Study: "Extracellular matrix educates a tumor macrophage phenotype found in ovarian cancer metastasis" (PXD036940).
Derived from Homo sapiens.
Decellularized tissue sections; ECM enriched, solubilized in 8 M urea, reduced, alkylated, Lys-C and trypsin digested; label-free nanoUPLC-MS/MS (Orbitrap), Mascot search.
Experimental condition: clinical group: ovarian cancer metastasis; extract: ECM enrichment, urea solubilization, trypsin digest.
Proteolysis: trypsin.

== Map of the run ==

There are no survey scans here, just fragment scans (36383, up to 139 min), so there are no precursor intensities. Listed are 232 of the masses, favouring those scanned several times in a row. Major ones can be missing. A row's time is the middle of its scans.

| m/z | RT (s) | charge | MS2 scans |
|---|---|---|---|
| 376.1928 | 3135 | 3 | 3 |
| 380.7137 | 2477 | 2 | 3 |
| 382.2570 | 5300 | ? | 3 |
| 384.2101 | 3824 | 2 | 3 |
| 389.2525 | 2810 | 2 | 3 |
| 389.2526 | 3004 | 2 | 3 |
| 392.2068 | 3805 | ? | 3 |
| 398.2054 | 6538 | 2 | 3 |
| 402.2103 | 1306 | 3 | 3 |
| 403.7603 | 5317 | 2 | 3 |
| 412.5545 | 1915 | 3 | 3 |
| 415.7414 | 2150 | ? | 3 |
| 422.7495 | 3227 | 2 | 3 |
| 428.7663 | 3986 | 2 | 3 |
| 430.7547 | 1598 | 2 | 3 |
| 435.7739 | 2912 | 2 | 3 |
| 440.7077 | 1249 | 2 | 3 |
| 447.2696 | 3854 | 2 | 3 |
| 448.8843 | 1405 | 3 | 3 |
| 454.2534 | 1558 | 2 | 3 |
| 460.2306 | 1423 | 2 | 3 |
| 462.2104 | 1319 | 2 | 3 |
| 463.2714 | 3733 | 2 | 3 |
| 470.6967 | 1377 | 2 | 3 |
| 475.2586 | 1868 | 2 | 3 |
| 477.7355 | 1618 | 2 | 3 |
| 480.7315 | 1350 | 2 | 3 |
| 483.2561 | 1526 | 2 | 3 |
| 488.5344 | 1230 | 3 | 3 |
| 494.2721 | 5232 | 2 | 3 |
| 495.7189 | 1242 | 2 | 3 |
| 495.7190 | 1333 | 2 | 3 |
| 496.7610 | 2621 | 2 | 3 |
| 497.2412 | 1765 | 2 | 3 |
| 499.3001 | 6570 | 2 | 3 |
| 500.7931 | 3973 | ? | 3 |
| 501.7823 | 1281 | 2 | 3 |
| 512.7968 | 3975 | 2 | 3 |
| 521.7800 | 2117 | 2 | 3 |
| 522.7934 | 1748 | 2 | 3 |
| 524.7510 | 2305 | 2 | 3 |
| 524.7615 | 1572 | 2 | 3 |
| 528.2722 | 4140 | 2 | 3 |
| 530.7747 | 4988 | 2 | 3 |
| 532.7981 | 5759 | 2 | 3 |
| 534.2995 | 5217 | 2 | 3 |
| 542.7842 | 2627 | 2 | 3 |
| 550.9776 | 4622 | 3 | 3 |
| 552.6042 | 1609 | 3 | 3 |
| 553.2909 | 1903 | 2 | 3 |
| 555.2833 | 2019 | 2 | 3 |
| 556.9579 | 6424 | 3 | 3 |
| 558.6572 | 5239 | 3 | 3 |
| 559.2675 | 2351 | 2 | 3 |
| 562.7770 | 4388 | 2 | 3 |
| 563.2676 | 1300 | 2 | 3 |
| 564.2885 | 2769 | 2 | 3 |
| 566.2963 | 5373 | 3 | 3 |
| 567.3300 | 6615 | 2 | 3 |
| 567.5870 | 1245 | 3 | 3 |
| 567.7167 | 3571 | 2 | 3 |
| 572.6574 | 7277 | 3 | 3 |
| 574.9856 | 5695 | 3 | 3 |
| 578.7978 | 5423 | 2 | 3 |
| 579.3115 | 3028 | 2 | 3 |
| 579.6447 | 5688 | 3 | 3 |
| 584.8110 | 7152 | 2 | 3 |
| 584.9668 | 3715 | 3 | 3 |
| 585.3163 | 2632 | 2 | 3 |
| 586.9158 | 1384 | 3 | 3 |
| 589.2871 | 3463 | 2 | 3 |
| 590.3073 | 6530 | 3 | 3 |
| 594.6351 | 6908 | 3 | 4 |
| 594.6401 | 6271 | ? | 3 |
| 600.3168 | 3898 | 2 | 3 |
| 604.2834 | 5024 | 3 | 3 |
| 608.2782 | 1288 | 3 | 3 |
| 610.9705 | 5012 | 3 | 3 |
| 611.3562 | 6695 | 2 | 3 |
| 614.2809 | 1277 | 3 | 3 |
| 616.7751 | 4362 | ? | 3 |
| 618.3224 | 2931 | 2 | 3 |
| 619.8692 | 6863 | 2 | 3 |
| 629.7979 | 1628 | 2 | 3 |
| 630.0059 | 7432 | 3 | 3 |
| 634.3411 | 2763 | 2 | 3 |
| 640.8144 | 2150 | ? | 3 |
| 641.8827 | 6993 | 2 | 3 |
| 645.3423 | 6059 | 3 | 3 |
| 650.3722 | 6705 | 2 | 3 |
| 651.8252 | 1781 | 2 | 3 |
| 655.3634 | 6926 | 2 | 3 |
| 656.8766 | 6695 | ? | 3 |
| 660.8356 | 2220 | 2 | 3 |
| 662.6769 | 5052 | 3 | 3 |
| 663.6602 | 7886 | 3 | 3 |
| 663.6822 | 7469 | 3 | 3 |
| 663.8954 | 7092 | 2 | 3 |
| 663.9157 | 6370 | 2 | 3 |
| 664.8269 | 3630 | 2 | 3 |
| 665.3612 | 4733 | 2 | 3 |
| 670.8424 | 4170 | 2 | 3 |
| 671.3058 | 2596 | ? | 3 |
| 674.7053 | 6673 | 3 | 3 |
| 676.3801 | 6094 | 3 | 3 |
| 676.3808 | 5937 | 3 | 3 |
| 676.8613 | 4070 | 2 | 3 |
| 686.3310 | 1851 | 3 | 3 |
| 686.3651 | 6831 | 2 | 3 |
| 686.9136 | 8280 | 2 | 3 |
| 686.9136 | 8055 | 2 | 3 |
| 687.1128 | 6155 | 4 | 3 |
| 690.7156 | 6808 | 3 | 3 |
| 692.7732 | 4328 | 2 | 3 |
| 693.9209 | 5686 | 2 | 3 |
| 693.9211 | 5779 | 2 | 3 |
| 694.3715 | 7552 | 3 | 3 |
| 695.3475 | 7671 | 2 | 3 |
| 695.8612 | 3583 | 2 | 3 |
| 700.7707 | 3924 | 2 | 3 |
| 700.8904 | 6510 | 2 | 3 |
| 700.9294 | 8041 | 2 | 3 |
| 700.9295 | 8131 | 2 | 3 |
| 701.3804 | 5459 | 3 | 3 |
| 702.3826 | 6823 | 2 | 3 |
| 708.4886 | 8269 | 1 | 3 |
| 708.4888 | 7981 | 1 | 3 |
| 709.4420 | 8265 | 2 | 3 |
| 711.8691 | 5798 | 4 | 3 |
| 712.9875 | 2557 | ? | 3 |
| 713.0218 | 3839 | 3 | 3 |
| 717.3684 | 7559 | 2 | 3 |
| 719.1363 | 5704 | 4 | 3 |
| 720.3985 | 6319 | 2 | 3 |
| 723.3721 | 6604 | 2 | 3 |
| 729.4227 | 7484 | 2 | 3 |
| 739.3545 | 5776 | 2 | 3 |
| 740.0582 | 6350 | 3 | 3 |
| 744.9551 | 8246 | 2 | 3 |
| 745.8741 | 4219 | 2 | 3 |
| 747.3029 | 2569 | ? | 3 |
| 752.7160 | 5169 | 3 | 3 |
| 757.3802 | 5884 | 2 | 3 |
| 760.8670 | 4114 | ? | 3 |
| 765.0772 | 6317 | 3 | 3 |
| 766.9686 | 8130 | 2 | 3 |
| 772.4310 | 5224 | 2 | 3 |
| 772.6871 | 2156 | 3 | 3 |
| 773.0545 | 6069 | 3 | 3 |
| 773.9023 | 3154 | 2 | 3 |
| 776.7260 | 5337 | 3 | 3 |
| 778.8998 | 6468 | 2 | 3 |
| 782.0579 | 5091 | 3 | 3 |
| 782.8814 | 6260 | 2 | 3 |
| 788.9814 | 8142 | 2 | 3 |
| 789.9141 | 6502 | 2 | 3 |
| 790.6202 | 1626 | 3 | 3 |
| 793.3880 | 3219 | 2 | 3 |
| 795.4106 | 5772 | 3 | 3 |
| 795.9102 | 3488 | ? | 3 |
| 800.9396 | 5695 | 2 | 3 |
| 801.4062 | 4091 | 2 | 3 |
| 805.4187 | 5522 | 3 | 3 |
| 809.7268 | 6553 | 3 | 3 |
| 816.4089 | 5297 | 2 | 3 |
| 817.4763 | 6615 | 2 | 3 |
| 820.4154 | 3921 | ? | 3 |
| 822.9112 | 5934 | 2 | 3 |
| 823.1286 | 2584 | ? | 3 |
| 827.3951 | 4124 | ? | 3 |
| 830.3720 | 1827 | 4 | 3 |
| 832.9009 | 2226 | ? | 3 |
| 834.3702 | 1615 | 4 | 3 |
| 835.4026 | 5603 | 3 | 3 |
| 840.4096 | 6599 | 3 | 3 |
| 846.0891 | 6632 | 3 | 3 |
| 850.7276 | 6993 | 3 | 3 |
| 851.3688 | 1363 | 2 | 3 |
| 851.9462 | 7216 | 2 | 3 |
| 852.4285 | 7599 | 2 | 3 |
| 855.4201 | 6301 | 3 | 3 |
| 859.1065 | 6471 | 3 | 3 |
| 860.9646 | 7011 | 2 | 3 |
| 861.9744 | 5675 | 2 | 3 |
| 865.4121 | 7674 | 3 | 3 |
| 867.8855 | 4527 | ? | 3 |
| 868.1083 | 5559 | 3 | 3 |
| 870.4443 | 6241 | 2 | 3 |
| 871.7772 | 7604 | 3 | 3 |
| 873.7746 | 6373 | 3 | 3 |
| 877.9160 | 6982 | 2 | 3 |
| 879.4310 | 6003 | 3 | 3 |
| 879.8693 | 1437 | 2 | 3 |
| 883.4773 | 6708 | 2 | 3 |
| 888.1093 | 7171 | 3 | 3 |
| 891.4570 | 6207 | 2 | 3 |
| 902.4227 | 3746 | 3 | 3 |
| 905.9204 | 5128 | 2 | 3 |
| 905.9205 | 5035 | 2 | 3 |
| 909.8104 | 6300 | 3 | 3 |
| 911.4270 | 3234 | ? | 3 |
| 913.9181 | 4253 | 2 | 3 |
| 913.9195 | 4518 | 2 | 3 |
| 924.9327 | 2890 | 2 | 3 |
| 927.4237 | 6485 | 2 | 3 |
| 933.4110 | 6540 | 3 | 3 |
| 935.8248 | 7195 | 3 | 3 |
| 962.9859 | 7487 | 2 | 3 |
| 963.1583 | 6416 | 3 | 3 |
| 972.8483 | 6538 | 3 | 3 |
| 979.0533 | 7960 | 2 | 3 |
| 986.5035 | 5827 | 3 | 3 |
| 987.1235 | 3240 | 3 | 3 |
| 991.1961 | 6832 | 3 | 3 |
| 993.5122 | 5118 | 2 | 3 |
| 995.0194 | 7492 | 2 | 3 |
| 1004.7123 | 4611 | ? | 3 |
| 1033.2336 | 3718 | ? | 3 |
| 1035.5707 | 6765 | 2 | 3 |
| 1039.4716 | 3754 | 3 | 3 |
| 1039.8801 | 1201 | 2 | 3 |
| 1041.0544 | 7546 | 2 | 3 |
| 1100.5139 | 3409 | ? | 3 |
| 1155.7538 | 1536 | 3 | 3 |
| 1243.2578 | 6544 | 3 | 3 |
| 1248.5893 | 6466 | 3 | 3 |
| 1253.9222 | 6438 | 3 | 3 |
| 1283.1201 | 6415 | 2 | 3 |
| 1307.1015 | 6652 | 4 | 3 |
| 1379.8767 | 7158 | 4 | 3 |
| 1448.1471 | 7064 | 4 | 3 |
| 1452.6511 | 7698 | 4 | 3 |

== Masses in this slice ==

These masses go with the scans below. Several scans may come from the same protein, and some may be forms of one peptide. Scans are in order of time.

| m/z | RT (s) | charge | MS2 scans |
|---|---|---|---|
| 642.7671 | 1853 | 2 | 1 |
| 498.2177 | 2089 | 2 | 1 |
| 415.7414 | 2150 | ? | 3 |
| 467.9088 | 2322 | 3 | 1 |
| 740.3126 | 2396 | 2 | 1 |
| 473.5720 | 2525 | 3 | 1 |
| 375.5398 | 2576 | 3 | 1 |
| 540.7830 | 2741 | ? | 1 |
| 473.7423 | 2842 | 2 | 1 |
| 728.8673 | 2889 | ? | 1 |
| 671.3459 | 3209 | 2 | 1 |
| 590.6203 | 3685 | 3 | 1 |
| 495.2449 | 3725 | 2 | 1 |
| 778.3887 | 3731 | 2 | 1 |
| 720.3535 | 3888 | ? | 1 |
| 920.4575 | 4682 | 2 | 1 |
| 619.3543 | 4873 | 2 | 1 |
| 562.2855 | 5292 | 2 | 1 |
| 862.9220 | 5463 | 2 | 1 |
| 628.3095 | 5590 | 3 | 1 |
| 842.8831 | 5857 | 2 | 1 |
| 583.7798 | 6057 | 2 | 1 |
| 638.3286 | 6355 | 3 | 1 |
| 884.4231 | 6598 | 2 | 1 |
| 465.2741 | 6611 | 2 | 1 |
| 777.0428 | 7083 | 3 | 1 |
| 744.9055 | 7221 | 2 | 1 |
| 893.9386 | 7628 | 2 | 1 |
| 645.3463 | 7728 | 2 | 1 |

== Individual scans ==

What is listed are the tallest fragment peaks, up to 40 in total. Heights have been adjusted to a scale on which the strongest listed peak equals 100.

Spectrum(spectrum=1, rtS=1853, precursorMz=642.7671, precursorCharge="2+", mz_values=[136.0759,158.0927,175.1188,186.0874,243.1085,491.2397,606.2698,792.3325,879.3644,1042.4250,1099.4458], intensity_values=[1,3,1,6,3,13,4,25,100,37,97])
Ions assigned: 175.1188 is y1, 491.2397 is y4, 606.2698 is y5, 792.3325 is y7, 879.3644 is y8, 1042.4250 is y9, 1099.4458 is y10, 186.0874 is b2, 243.1085 is b3, 158.0927 is a2, 136.0759 is imm Y
Peptide call: NAGYSGEDC(cam)GVR
Probability: 99%
Source protein: Tenascin-X (TNXB, P22105)

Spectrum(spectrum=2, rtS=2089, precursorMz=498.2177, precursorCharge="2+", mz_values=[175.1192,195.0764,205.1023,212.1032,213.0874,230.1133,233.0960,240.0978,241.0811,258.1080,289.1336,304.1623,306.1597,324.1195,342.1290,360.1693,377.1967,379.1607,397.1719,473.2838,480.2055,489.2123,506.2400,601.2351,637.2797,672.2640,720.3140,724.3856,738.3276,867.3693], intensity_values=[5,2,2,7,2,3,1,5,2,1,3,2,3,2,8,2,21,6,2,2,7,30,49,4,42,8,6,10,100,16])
Ions assigned: 175.1192 is y1, 306.1597 is y2, 377.1967 is y3, 506.2400 is y4, 637.2797 is y5, 738.3276 is y6, 867.3693 is y7, 258.1080 is b2, 289.1336 is y2-NH3, 360.1693 is y3-NH3, 720.3140 is y6-H2O, 240.0978 is b2-H2O, 241.0811 is b2-NH3, 342.1290 is b3-NH3, 601.2351 is b5-H2O, 672.2640 is b6-H2O, 230.1133 is a2, 489.2123 is p-H2O++, 205.1023 is internal TM-CO, 233.0960 is internal TM
Peptide call: QETMEAMR
Probability: 99%
Source protein: Myosin-9 (MYH9, P35579)

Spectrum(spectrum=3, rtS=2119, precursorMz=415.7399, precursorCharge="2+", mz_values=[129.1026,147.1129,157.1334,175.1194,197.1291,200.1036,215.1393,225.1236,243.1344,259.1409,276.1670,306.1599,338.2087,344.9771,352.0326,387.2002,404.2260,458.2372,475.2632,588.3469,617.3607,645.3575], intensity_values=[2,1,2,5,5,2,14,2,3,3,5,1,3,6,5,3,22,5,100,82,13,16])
Ions assigned: 175.1194 is y1, 276.1670 is y2, 404.2260 is y3, 475.2632 is y4, 588.3469 is y5, 243.1344 is b2, 259.1409 is y2-NH3, 387.2002 is y3-NH3, 458.2372 is y4-NH3, 225.1236 is b2-H2O, 338.2087 is b3-H2O, 215.1393 is a2, 200.1036 is internal AQ
Peptide call: ELIAQTR
Probability: 98%
Source protein: Laminin subunit alpha-4 (LAMA4, Q16363) (or a close relative)

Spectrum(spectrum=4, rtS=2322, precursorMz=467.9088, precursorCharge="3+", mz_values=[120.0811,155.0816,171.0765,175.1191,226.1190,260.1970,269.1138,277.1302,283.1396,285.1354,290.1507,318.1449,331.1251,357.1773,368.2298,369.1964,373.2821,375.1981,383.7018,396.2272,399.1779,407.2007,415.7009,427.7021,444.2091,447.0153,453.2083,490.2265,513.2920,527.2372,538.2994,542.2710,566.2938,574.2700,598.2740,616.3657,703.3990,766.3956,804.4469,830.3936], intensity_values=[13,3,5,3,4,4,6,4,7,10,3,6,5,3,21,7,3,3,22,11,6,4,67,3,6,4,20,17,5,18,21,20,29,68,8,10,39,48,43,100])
Ions assigned: 260.1970 is y2, 373.2821 is y3, 616.3657 is y5, 703.3990 is y6, 804.4469 is y7, 285.1354 is b2, 399.1779 is b3, 527.2372 is b4, 598.2740 is b5, 331.1251 is internal SNE, 357.1773 is internal NEI, 444.2091 is internal SNEI, 120.0811 is imm F
Peptide call: FHNQATSNEIIK
Probability: 99%
Source protein: Olfactomedin-like protein 1 (OLFML1, Q6UWY5)

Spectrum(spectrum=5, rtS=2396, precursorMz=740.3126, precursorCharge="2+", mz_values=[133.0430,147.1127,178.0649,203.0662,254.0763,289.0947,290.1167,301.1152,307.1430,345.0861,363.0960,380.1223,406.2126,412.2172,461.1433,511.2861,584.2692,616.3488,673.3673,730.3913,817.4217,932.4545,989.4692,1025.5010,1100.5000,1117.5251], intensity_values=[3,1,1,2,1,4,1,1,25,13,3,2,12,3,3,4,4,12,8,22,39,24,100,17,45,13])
Ions assigned: 147.1127 is y1, 307.1430 is y2, 406.2126 is y3, 616.3488 is y5, 673.3673 is y6, 730.3913 is y7, 817.4217 is y8, 932.4545 is y9, 989.4692 is y10, 1117.5251 is y11, 203.0662 is b2, 363.0960 is b3, 290.1167 is y2-NH3, 1100.5000 is y11-NH3, 345.0861 is b3-H2O, 289.0947 is internal C(cam)Q, 301.1152 is internal QGD, 461.1433 is internal C(cam)QGD, 133.0430 is imm C(cam)
Peptide call: DSC(cam)QGDSGGPLVC(cam)K
Probability: 99%
Source protein: Tryptase beta-2 (TPSB2, P20231) (or a close relative)

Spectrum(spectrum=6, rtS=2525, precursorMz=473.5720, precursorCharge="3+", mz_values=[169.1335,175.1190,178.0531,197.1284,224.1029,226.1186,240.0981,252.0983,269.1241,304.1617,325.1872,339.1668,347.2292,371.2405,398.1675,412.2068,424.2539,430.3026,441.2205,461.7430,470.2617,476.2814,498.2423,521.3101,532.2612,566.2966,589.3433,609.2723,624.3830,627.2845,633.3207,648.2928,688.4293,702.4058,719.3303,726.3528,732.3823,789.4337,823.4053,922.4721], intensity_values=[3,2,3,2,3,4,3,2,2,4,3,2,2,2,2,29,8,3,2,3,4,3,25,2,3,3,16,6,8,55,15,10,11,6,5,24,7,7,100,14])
Ions assigned: 175.1190 is y1, 304.1617 is y2, 441.2205 is y3, 498.2423 is y4, 627.2845 is y5, 726.3528 is y6, 823.4053 is y7, 412.2068 is y7++, 922.4721 is y8, 461.7430 is y8++, 398.1675 is b4, 609.2723 is y5-H2O, 566.2966 is y10-H2O++, 252.0983 is b3-H2O, 169.1335 is internal VP-CO, 197.1284 is internal VP, 226.1186 is internal PQ, 325.1872 is internal PQV, 424.2539 is internal PQVV, 521.3101 is internal PQVVP
Peptide call: DGPQVVPVEGHER
Probability: 99%
Source protein: Tenascin-X (TNXB, P22105)

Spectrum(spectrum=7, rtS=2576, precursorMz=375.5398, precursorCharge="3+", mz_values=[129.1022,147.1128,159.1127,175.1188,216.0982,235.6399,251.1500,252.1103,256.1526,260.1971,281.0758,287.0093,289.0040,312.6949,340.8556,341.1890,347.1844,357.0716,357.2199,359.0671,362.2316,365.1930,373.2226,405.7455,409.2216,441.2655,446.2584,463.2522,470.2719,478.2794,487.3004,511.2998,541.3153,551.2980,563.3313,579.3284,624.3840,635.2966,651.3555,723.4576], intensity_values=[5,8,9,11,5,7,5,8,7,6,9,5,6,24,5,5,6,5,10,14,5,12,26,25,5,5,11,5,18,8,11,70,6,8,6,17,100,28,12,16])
Ions assigned: 147.1128 is y1, 260.1971 is y2, 511.2998 is y4, 256.1526 is y4++, 624.3840 is y5, 312.6949 is y5++, 723.4576 is y6, 362.2316 is y6++, 405.7455 is y7++, 441.2655 is y8++, 129.1022 is y1-H2O, 216.0982 is a2, 251.1500 is internal LH, 252.1103 is internal HN, 365.1930 is internal LHN, 478.2794 is internal LHNL
Peptide call: NEASVLHNLK
Probability: 99%
Source protein: Myosin-9 (MYH9, P35579) (or a close relative)

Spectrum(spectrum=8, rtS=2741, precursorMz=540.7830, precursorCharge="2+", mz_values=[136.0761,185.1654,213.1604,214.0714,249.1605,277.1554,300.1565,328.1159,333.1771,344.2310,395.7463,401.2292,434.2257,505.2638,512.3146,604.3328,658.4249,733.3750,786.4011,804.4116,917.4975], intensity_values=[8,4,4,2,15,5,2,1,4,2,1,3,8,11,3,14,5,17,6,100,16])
Ions assigned: 333.1771 is y3, 434.2257 is y4, 505.2638 is y5, 604.3328 is y6, 733.3750 is y7, 804.4116 is y8, 917.4975 is y9, 277.1554 is b2, 786.4011 is y8-H2O, 249.1605 is a2, 300.1565 is internal AEV, 136.0761 is imm Y
Peptide call: YLAEVATGEK
Probability: 99%
Source protein: 14-3-3 protein gamma (YWHAG, P61981)

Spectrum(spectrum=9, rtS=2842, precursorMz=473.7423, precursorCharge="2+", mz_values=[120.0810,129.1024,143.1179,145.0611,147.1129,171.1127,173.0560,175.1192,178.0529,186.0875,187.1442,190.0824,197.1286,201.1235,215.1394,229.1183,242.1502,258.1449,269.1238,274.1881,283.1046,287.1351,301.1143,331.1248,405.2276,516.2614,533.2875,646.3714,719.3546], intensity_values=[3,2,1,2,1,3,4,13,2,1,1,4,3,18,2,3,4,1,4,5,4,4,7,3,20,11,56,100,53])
Ions assigned: 175.1192 is y1, 274.1881 is y2, 405.2276 is y3, 533.2875 is y4, 646.3714 is y5, 173.0560 is b2, 301.1143 is b3, 516.2614 is y4-NH3, 283.1046 is b3-H2O, 145.0611 is a2, 186.0875 is internal GQ, 242.1502 is internal QL
Peptide call: DGQLQMVR
Probability: 99%
Source protein: Tenascin-X (TNXB, P22105)

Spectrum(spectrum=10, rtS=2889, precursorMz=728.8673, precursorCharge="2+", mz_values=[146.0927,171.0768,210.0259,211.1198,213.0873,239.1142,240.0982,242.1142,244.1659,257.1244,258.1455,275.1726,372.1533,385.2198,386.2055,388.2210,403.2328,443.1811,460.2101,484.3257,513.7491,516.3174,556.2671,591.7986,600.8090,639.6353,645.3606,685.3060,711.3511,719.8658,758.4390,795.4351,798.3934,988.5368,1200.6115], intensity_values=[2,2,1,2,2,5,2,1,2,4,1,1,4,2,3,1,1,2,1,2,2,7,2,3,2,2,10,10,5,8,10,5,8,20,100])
Ions assigned: 275.1726 is y2, 403.2328 is y3, 516.3174 is y4, 645.3606 is y5, 758.4390 is y6, 988.5368 is y8, 1200.6115 is y10, 600.8090 is y10++, 257.1244 is b2, 258.1455 is y2-NH3, 385.2198 is y3-H2O, 386.2055 is y3-NH3, 591.7986 is y10-H2O++, 239.1142 is b2-H2O, 240.0982 is b2-NH3, 719.8658 is p-H2O++, 213.0873 is internal PD, 443.1811 is internal PDTE, 556.2671 is internal PDTEL, 685.3060 is internal PDTELE
Peptide call: QQPDTELEIQQK
Probability: 99%
Source protein: Isoleucine--tRNA ligase, mitochondrial (IARS2, Q9NSE4)

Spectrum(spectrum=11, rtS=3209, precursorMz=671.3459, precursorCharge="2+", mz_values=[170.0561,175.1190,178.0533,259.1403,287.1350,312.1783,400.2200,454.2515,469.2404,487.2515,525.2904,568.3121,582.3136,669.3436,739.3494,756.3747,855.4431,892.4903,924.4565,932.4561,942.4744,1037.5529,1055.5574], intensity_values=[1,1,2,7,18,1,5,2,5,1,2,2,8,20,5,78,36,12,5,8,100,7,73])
Ions assigned: 175.1190 is y1, 312.1783 is y2, 454.2515 is y4, 525.2904 is y5, 582.3136 is y6, 669.3436 is y7, 756.3747 is y8, 855.4431 is y9, 942.4744 is y10, 1055.5574 is y11, 287.1350 is b3, 400.2200 is b4, 487.2515 is b5, 739.3494 is y8-NH3, 924.4565 is y10-H2O, 1037.5529 is y11-H2O, 170.0561 is b2-H2O, 469.2404 is b5-H2O, 568.3121 is b6-H2O, 259.1403 is a3
Peptide call: (carb)-SGVLSVSSGAAAHR
Probability: 90%
Source protein: Laminin subunit alpha-4 (LAMA4, Q16363)

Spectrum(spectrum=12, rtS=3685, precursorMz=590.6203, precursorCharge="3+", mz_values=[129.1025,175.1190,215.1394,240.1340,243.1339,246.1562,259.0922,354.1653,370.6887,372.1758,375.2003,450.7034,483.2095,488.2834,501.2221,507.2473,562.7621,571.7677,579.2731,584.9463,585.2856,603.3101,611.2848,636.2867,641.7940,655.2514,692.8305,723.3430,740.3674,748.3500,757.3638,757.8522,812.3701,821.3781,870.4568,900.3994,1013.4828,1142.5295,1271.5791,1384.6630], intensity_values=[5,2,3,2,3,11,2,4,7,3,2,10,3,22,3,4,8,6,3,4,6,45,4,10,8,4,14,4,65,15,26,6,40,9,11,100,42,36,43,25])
Ions assigned: 175.1190 is y1, 246.1562 is y2, 375.2003 is y3, 488.2834 is y4, 603.3101 is y5, 740.3674 is y6, 370.6887 is y6++, 900.3994 is y7, 450.7034 is y7++, 1013.4828 is y8, 507.2473 is y8++, 1142.5295 is y9, 571.7677 is y9++, 1271.5791 is y10, 636.2867 is y10++, 1384.6630 is y11, 692.8305 is y11++, 821.3781 is y13++, 870.4568 is b7, 641.7940 is b10++, 723.3430 is y6-NH3, 562.7621 is y9-H2O++, 748.3500 is y12-H2O++, 812.3701 is y13-H2O++, 240.1340 is b2-NH3, 584.9463 is p-NH3+++, 215.1394 is internal EL-CO, 243.1339 is internal EL, 259.0922 is internal EE, 354.1653 is internal ELE-H2O, 372.1758 is internal ELE, 501.2221 is internal ELEE, 585.2856 is p-NH3+++ 13C
Peptide call: KQELEEIC(cam)HDLEAR
Probability: 99%
Source protein: Myosin-9 (MYH9, P35579)

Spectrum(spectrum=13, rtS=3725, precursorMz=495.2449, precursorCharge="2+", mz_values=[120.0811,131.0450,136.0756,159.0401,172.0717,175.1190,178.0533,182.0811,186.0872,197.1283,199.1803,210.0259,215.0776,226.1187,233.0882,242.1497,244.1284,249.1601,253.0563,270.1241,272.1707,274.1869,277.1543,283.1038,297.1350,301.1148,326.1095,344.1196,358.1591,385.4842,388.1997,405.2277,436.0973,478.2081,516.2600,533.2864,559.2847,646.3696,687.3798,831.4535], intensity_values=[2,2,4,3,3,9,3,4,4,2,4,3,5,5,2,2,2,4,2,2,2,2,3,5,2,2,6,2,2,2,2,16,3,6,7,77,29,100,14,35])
Against scan 9, the neutral mass is about 43.01 Da heavier. The peaks in common include that scan's y1, y2, y3, y4 and y5. Moved by the same mass: that scan's b3 to 344.1196.
Ions assigned: 175.1190 is y1, 274.1869 is y2, 405.2277 is y3, 533.2864 is y4, 646.3696 is y5, 831.4535 is y7, 159.0401 is b1, 344.1196 is b3, 388.1997 is y3-NH3, 516.2600 is y4-NH3, 326.1095 is b3-H2O, 131.0450 is a1, 186.0872 is internal GQ, 242.1497 is internal QL
Peptide call: (carb)-DGQLQMVR
Probability: 85%
Source protein: Tenascin-X (TNXB, P22105)

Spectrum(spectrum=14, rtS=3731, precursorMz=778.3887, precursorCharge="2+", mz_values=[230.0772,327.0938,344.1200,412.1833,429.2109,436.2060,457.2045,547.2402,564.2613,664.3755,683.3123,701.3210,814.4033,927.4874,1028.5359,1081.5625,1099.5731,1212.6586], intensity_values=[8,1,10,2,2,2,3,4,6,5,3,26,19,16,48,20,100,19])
Ions assigned: 436.2060 is y4, 564.2613 is y5, 701.3210 is y6, 814.4033 is y7, 927.4874 is y8, 1028.5359 is y9, 1099.5731 is y10, 1212.6586 is y11, 230.0772 is b2, 344.1200 is b3, 457.2045 is b4, 547.2402 is y5-NH3, 683.3123 is y6-H2O, 1081.5625 is y10-H2O, 327.0938 is b3-NH3, 429.2109 is a4
Peptide call: NDNIATLLHQSSDK
Probability: 99%
Source protein: Myosin-9 (MYH9, P35579)

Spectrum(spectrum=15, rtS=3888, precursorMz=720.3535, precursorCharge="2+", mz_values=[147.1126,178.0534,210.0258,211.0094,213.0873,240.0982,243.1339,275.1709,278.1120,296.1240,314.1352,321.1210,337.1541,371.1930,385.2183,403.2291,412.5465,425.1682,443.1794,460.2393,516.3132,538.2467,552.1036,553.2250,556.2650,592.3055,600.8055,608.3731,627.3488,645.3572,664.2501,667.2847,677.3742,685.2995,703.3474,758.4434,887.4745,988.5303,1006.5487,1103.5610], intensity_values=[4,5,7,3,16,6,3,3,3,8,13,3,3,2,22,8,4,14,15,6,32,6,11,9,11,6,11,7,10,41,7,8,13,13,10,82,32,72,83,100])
Against scan 10, the neutral mass is about 17.03 Da lighter. The peaks in common include that scan's y2, y3, y4, y5, y6, y8 and y10++. Shifted by that mass: scan 10's b2 to 240.0982.
Ions assigned: 147.1126 is y1, 275.1709 is y2, 403.2291 is y3, 516.3132 is y4, 645.3572 is y5, 758.4434 is y6, 887.4745 is y7, 988.5303 is y8, 1103.5610 is y9, 600.8055 is y10++, 240.0982 is b2, 337.1541 is b3, 553.2250 is b5, 385.2183 is y3-H2O, 627.3488 is y5-H2O, 664.2501 is b6-H2O, 213.0873 is internal PD, 243.1339 is internal EL, 296.1240 is internal PDT-H2O, 314.1352 is internal PDT, 371.1930 is internal EIQ, 443.1794 is internal PDTE, 556.2650 is internal PDTEL, 685.2995 is internal PDTELE
Peptide call: (pyro)-QQPDTELEIQQK
Probability: 99%
Source protein: Isoleucine--tRNA ligase, mitochondrial (IARS2, Q9NSE4)

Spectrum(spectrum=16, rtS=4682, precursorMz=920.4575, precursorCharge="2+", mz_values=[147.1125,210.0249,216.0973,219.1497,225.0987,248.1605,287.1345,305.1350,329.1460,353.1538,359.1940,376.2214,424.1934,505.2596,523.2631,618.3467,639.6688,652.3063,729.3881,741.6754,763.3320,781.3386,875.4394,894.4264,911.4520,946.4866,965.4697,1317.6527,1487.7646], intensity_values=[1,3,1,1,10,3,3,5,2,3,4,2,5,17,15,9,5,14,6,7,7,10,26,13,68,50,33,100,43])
Ions assigned: 147.1125 is y1, 248.1605 is y2, 376.2214 is y3, 505.2596 is y4, 618.3467 is y5, 875.4394 is y7, 946.4866 is y8, 1317.6527 is y11, 1487.7646 is y13, 225.0987 is b2, 353.1538 is b3, 424.1934 is b4, 523.2631 is b5, 652.3063 is b6, 781.3386 is b7, 894.4264 is b8, 965.4697 is b9, 359.1940 is y3-NH3, 729.3881 is y6-NH3, 763.3320 is b7-H2O, 911.4520 is p-H2O++, 216.0973 is internal SQ, 287.1345 is internal SQA, 329.1460 is internal AEQ
Peptide call: HSQAVEELAEQLEQTK
Probability: 99%
Source protein: Myosin-9 (MYH9, P35579)

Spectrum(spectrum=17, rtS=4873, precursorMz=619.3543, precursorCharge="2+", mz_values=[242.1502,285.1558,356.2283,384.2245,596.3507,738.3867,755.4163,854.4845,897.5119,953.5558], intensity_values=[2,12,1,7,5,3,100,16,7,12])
Ions assigned: 755.4163 is y7, 854.4845 is y8, 953.5558 is y9, 285.1558 is b2, 384.2245 is b3, 738.3867 is y7-NH3, 356.2283 is a3, 242.1502 is internal VAA
Peptide call: (carb)-LQVVPVAANQR
Probability: 40%
Source protein: Tenascin-X (TNXB, P22105), if the peptide is right

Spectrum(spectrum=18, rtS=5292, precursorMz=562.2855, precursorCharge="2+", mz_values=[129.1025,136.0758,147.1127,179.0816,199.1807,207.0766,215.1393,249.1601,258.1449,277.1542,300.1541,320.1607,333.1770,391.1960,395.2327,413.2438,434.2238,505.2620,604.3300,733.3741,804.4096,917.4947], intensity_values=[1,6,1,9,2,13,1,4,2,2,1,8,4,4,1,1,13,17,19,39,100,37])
Relative to scan 8, the neutral mass is about 43.00 Da heavier. Shared peaks include scan 8's y3, y4, y5, y6, y7, y8 and y9. Shifted by that mass: that scan's b2 to 320.1607.
Ions assigned: 147.1127 is y1, 333.1770 is y3, 434.2238 is y4, 505.2620 is y5, 604.3300 is y6, 733.3741 is y7, 804.4096 is y8, 917.4947 is y9, 207.0766 is b1, 320.1607 is b2, 391.1960 is b3, 129.1025 is y1-H2O, 258.1449 is y2-H2O, 179.0816 is a1, 300.1541 is internal AEV, 136.0758 is imm Y
Peptide call: (carb)-YLAEVATGEK
Probability: 85%
Source protein: 14-3-3 protein gamma (YWHAG, P61981)

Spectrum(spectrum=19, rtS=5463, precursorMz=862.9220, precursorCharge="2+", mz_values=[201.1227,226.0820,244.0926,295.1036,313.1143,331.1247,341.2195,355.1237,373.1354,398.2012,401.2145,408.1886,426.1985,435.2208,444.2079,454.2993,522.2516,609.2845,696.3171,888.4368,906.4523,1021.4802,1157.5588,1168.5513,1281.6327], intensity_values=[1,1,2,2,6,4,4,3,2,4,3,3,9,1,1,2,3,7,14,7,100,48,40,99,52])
Ions assigned: 435.2208 is y4, 522.2516 is y5, 609.2845 is y6, 696.3171 is y7, 906.4523 is y9, 1021.4802 is y10, 1168.5513 is y11, 1281.6327 is y12, 244.0926 is b2, 331.1247 is b3, 444.2079 is b4, 888.4368 is y9-H2O, 226.0820 is b2-H2O, 313.1143 is b3-H2O, 426.1985 is b4-H2O, 201.1227 is internal SL
Peptide call: ENSLLFDPLSSSSSNK
Probability: 99%
Source protein: Aminopeptidase N (ANPEP, P15144)

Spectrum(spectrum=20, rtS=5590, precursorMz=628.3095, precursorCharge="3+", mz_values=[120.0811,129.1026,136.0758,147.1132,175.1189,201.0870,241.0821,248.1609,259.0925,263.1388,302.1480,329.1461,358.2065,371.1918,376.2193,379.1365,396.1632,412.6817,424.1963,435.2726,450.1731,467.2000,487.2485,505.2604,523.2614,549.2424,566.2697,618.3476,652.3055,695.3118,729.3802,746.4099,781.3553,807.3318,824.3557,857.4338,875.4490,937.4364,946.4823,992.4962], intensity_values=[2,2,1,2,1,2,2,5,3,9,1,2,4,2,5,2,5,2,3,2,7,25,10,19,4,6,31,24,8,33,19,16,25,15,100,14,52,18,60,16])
Relative to scan 16, the neutral mass is about 43.01 Da heavier. The peaks in common include scan 16's y1, y2, y3, y4, y5, y7 and y8. Moved by the same mass: scan 16's b3 to 396.1632, b4 to 467.2000, b5 to 566.2697, b6 to 695.3118, b7 to 824.3557.
Ions assigned: 147.1132 is y1, 248.1609 is y2, 376.2193 is y3, 505.2604 is y4, 618.3476 is y5, 746.4099 is y6, 875.4490 is y7, 946.4823 is y8, 396.1632 is b3, 467.2000 is b4, 566.2697 is b5, 695.3118 is b6, 824.3557 is b7, 412.6817 is b7++, 937.4364 is b8, 129.1026 is y1-H2O, 358.2065 is y3-H2O, 487.2485 is y4-H2O, 729.3802 is y6-NH3, 857.4338 is y7-H2O, 379.1365 is b3-NH3, 450.1731 is b4-NH3, 549.2424 is b5-NH3, 807.3318 is b7-NH3, 201.0870 is internal AE, 241.0821 is internal EE-H2O, 259.0925 is internal EE, 329.1461 is internal AEQ, 371.1918 is internal EQL
Peptide call: (carb)-HSQAVEELAEQLEQTK
Probability: 85%
Source protein: Myosin-9 (MYH9, P35579)

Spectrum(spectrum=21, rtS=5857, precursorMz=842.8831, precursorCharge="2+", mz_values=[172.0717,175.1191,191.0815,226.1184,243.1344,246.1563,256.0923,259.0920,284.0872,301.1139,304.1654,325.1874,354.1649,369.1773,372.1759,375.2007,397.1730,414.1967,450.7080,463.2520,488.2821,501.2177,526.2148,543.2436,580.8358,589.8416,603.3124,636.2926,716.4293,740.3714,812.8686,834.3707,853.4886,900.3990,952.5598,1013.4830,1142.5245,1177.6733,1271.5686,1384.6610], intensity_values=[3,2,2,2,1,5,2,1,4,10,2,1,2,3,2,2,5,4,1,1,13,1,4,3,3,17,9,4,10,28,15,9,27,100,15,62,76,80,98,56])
Compared with scan 12, the neutral mass is about 85.09 Da lighter. The peaks in common include scan 12's y6, y7, y7++, y8, y9, y10, y10++ and y11.
Ions assigned: 175.1191 is y1, 246.1563 is y2, 375.2007 is y3, 488.2821 is y4, 603.3124 is y5, 740.3714 is y6, 900.3990 is y7, 450.7080 is y7++, 1013.4830 is y8, 1142.5245 is y9, 1271.5686 is y10, 636.2926 is y10++, 1384.6610 is y11, 172.0717 is b1, 301.1139 is b2, 414.1967 is b3, 543.2436 is b4, 284.0872 is b2-NH3, 397.1730 is b3-NH3, 526.2148 is b4-NH3, 834.3707 is p-NH3++, 243.1344 is internal EL, 259.0920 is internal EE, 354.1649 is internal ELE-H2O, 372.1759 is internal ELE, 501.2177 is internal ELEE
Peptide call: (carb)-QELEEIC(cam)HDLEAR
Probability: 70%
Source protein: Myosin-9 (MYH9, P35579), if the peptide is right

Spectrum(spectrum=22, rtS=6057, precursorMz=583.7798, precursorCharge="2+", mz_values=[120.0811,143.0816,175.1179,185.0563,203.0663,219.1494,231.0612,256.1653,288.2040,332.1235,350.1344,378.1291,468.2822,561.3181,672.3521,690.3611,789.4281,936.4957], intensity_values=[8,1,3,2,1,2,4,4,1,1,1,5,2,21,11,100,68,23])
Ions assigned: 175.1179 is y1, 288.2040 is y2, 561.3181 is y4, 690.3611 is y5, 789.4281 is y6, 936.4957 is y7, 231.0612 is b2, 378.1291 is b3, 672.3521 is y5-H2O, 203.0663 is a2, 350.1344 is a3, 120.0811 is imm F
Peptide call: DDFVEC(cam)LLR
Probability: 99%
Source protein: NADH dehydrogenase [ubiquinone] iron-sulfur protein 5 (NDUFS5, O43920)

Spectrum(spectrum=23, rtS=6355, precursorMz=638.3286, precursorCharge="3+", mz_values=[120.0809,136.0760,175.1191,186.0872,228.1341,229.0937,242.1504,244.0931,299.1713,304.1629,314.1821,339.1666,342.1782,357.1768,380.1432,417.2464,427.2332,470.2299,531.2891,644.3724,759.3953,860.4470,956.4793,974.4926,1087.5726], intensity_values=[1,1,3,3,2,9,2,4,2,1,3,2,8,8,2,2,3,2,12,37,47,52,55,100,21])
Ions assigned: 175.1191 is y1, 304.1629 is y2, 417.2464 is y3, 531.2891 is y4, 644.3724 is y5, 759.3953 is y6, 860.4470 is y7, 974.4926 is y8, 1087.5726 is y9, 229.0937 is b2, 342.1782 is b3, 956.4793 is y8-H2O, 314.1821 is a3, 228.1341 is internal NL, 242.1504 is internal LQ, 244.0931 is internal DQ, 357.1768 is internal QID
Peptide call: (carb)-ANLQIDQINTDLNLER
Probability: 70%
Source protein: Myosin-9 (MYH9, P35579), if the peptide is right

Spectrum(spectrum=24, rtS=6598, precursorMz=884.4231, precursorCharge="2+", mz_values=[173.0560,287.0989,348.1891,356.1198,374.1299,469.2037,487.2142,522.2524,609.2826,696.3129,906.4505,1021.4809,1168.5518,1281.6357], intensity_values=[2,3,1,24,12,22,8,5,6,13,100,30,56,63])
Compared with scan 19, the neutral mass is about 43.00 Da heavier. Recurring here: scan 19's y5, y6, y7, y9, y10, y11 and y12. Moved by the same mass: scan 19's b2 to 287.0989, b3 to 374.1299, b4 to 487.2142.
Ions assigned: 348.1891 is y3, 522.2524 is y5, 609.2826 is y6, 696.3129 is y7, 906.4505 is y9, 1021.4809 is y10, 1168.5518 is y11, 1281.6357 is y12, 173.0560 is b1, 287.0989 is b2, 374.1299 is b3, 487.2142 is b4, 356.1198 is b3-H2O, 469.2037 is b4-H2O
Peptide call: (carb)-ENSLLFDPLSSSSSNK
Probability: 85%
Source protein: Aminopeptidase N (ANPEP, P15144)

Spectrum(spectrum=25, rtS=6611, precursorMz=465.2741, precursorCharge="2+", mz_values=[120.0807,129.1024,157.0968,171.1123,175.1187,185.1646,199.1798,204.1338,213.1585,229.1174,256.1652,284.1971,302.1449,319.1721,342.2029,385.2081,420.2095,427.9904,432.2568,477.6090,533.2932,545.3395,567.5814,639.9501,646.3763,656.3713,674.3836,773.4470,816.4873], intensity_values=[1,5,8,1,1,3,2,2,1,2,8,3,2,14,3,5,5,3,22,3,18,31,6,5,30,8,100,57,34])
Ions assigned: 175.1187 is y1, 319.1721 is y3, 432.2568 is y4, 545.3395 is y5, 674.3836 is y6, 773.4470 is y7, 157.0968 is b1, 256.1652 is b2, 385.2081 is b3, 302.1449 is y3-NH3, 656.3713 is y6-H2O, 129.1024 is a1, 171.1123 is internal IG, 229.1174 is internal VE, 284.1971 is internal IIG, 342.2029 is internal VEI
Peptide call: (carb)-LVEIIGSR
Probability: 85%
Source protein: Ethylmalonyl-CoA decarboxylase (ECHDC1, Q9NTX5)

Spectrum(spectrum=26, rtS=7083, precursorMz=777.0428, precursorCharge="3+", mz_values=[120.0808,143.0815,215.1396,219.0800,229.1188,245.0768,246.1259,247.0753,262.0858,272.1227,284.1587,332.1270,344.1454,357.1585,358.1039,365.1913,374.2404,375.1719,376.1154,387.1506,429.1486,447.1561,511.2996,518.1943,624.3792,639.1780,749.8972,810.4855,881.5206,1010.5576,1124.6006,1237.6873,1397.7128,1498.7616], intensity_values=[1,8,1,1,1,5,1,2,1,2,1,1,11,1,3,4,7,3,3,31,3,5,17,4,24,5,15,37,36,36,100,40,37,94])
Ions assigned: 374.2404 is y3, 511.2996 is y4, 624.3792 is y5, 810.4855 is y7, 881.5206 is y8, 1010.5576 is y9, 1124.6006 is y10, 1237.6873 is y11, 1397.7128 is y12, 1498.7616 is y13, 749.8972 is y13++, 143.0815 is b1, 272.1227 is b2, 387.1506 is b3, 518.1943 is b4, 215.1396 is internal LT, 219.0800 is internal DM-CO, 245.0768 is internal ED, 247.0753 is internal DM, 262.0858 is internal TC(cam), 332.1270 is internal MAE, 357.1585 is internal LTC(cam)-H2O, 358.1039 is internal EDM-H2O, 365.1913 is internal LHN, 375.1719 is internal LTC(cam), 376.1154 is internal EDM, 447.1561 is internal EDMA
Peptide call: (carb)-VEDMAELTC(cam)LNEASVLHNLK
Probability: 85%
Source protein: Myosin-9 (MYH9, P35579) (or a close relative)

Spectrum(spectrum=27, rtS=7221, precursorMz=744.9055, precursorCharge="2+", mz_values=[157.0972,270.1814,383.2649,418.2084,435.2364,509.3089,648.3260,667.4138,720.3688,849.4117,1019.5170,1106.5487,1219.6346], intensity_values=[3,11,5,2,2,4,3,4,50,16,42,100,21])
Ions assigned: 435.2364 is y3, 720.3688 is y6, 849.4117 is y7, 1019.5170 is y9, 1106.5487 is y10, 1219.6346 is y11, 157.0972 is b1, 270.1814 is b2, 383.2649 is b3, 418.2084 is y3-NH3, 509.3089 is b5-H2O
Peptide call: (carb)-ILISGLEPSTPYR
Probability: 90%
Source protein: Tenascin-X (TNXB, P22105) (or a close relative)

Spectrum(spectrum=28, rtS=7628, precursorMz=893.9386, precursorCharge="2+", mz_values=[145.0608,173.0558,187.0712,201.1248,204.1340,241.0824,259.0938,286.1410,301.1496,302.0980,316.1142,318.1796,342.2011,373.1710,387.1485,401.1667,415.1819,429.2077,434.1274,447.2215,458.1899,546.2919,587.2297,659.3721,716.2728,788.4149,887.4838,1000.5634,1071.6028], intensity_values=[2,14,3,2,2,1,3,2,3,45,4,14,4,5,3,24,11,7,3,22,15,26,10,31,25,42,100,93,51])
Ions assigned: 204.1340 is y2, 318.1796 is y3, 447.2215 is y4, 546.2919 is y5, 659.3721 is y6, 788.4149 is y7, 887.4838 is y8, 1000.5634 is y9, 1071.6028 is y10, 173.0558 is b1, 302.0980 is b2, 401.1667 is b3, 458.1899 is b4, 587.2297 is b5, 716.2728 is b6, 301.1496 is y3-NH3, 429.2077 is y4-H2O, 145.0608 is a1, 373.1710 is a3, 187.0712 is internal GE, 241.0824 is internal EE-H2O, 259.0938 is internal EE, 286.1410 is internal EVG, 316.1142 is internal GEE, 342.2011 is internal IVE, 387.1485 is internal GEEA, 415.1819 is internal EVGE
Peptide call: (carb)-EEVGEEAIVELVENGK
Probability: 90%
Source protein: Myosin-9 (MYH9, P35579)

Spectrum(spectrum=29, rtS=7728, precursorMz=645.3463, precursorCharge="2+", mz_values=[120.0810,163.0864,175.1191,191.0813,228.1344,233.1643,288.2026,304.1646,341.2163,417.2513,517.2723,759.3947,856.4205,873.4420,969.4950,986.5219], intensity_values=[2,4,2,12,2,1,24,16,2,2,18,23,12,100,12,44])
Ions assigned: 175.1191 is y1, 288.2026 is y2, 517.2723 is y5, 759.3947 is y7, 873.4420 is y8, 986.5219 is y9, 191.0813 is b1, 304.1646 is b2, 417.2513 is b3, 856.4205 is y8-NH3, 969.4950 is y9-NH3, 163.0864 is a1, 228.1344 is internal IN, 341.2163 is internal LIN, 120.0810 is imm F
Peptide call: (carb)-FLINLEGGDIR
Probability: 85%
Source protein: Isoleucine--tRNA ligase, mitochondrial (IARS2, Q9NSE4)

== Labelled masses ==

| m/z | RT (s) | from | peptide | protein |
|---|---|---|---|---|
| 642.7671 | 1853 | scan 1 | NAGYSGEDC(cam)GVR | TNXB |
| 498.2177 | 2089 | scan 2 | QETMEAMR | MYH9 |
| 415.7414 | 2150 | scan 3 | ELIAQTR | LAMA4 (or a close relative) |
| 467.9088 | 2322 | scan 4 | FHNQATSNEIIK | OLFML1 |
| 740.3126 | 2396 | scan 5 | DSC(cam)QGDSGGPLVC(cam)K | TPSB2 (or a close relative) |
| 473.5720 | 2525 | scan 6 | DGPQVVPVEGHER | TNXB |
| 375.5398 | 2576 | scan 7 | NEASVLHNLK | MYH9 (or a close relative) |
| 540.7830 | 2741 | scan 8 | YLAEVATGEK | YWHAG |
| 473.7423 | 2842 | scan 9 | DGQLQMVR | TNXB |
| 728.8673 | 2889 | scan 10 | QQPDTELEIQQK | IARS2 |
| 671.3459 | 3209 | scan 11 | (carb)-SGVLSVSSGAAAHR | LAMA4 |
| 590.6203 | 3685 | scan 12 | KQELEEIC(cam)HDLEAR | MYH9 |
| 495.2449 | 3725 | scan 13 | (carb)-DGQLQMVR | TNXB |
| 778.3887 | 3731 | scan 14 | NDNIATLLHQSSDK | MYH9 |
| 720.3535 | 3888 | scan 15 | (pyro)-QQPDTELEIQQK | IARS2 |
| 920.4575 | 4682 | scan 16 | HSQAVEELAEQLEQTK | MYH9 |
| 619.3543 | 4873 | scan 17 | (carb)-LQVVPVAANQR (only a guess) | TNXB, if the peptide is right |
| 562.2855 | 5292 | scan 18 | (carb)-YLAEVATGEK | YWHAG |
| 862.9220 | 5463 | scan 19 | ENSLLFDPLSSSSSNK | ANPEP |
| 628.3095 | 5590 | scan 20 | (carb)-HSQAVEELAEQLEQTK | MYH9 |
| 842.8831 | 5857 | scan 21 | (carb)-QELEEIC(cam)HDLEAR (uncertain) | MYH9, if the peptide is right |
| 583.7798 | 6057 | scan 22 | DDFVEC(cam)LLR | NDUFS5 |
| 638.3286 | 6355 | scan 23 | (carb)-ANLQIDQINTDLNLER (uncertain) | MYH9, if the peptide is right |
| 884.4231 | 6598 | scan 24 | (carb)-ENSLLFDPLSSSSSNK | ANPEP |
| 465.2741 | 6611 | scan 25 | (carb)-LVEIIGSR | ECHDC1 |
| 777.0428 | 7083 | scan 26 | (carb)-VEDMAELTC(cam)LNEASVLHNLK | MYH9 (or a close relative) |
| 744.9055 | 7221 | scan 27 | (carb)-ILISGLEPSTPYR | TNXB (or a close relative) |
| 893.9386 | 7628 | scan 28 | (carb)-EEVGEEAIVELVENGK | MYH9 |
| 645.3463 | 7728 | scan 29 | (carb)-FLINLEGGDIR | IARS2 |

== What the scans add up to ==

- Scans 1, 6, 9, 13 and 27: 4 peptides of Tenascin-X (TNXB, P22105). These scans cover residues 453-464, 1712-1724, 1919-1926 and 3609-3621 of its 4244 residues. 1 of the peptides could also come from a close relative. Scan 17 may belong here too.
- Scans 2, 7, 12, 14, 16, 20, 26 and 28: 7 peptides of Myosin-9 (MYH9, P35579). These scans cover residues 48-63, 83-102, 320-327, 593-606, 910-923 and 1194-1209 of its 1960 residues. 2 of the peptides could also come from a close relative. Scans 21 and 23 may belong here too.
- Scans 3 and 11: 2 peptides of Laminin subunit alpha-4 (LAMA4, Q16363). These scans cover residues 296-309 and 820-826 of its 1823 residues. 1 of the peptides could also come from a close relative.
- Scans 10, 15 and 29: 2 peptides of Isoleucine--tRNA ligase, mitochondrial (IARS2, Q9NSE4). These scans cover residues 79-90 and 960-970 of its 1012 residues.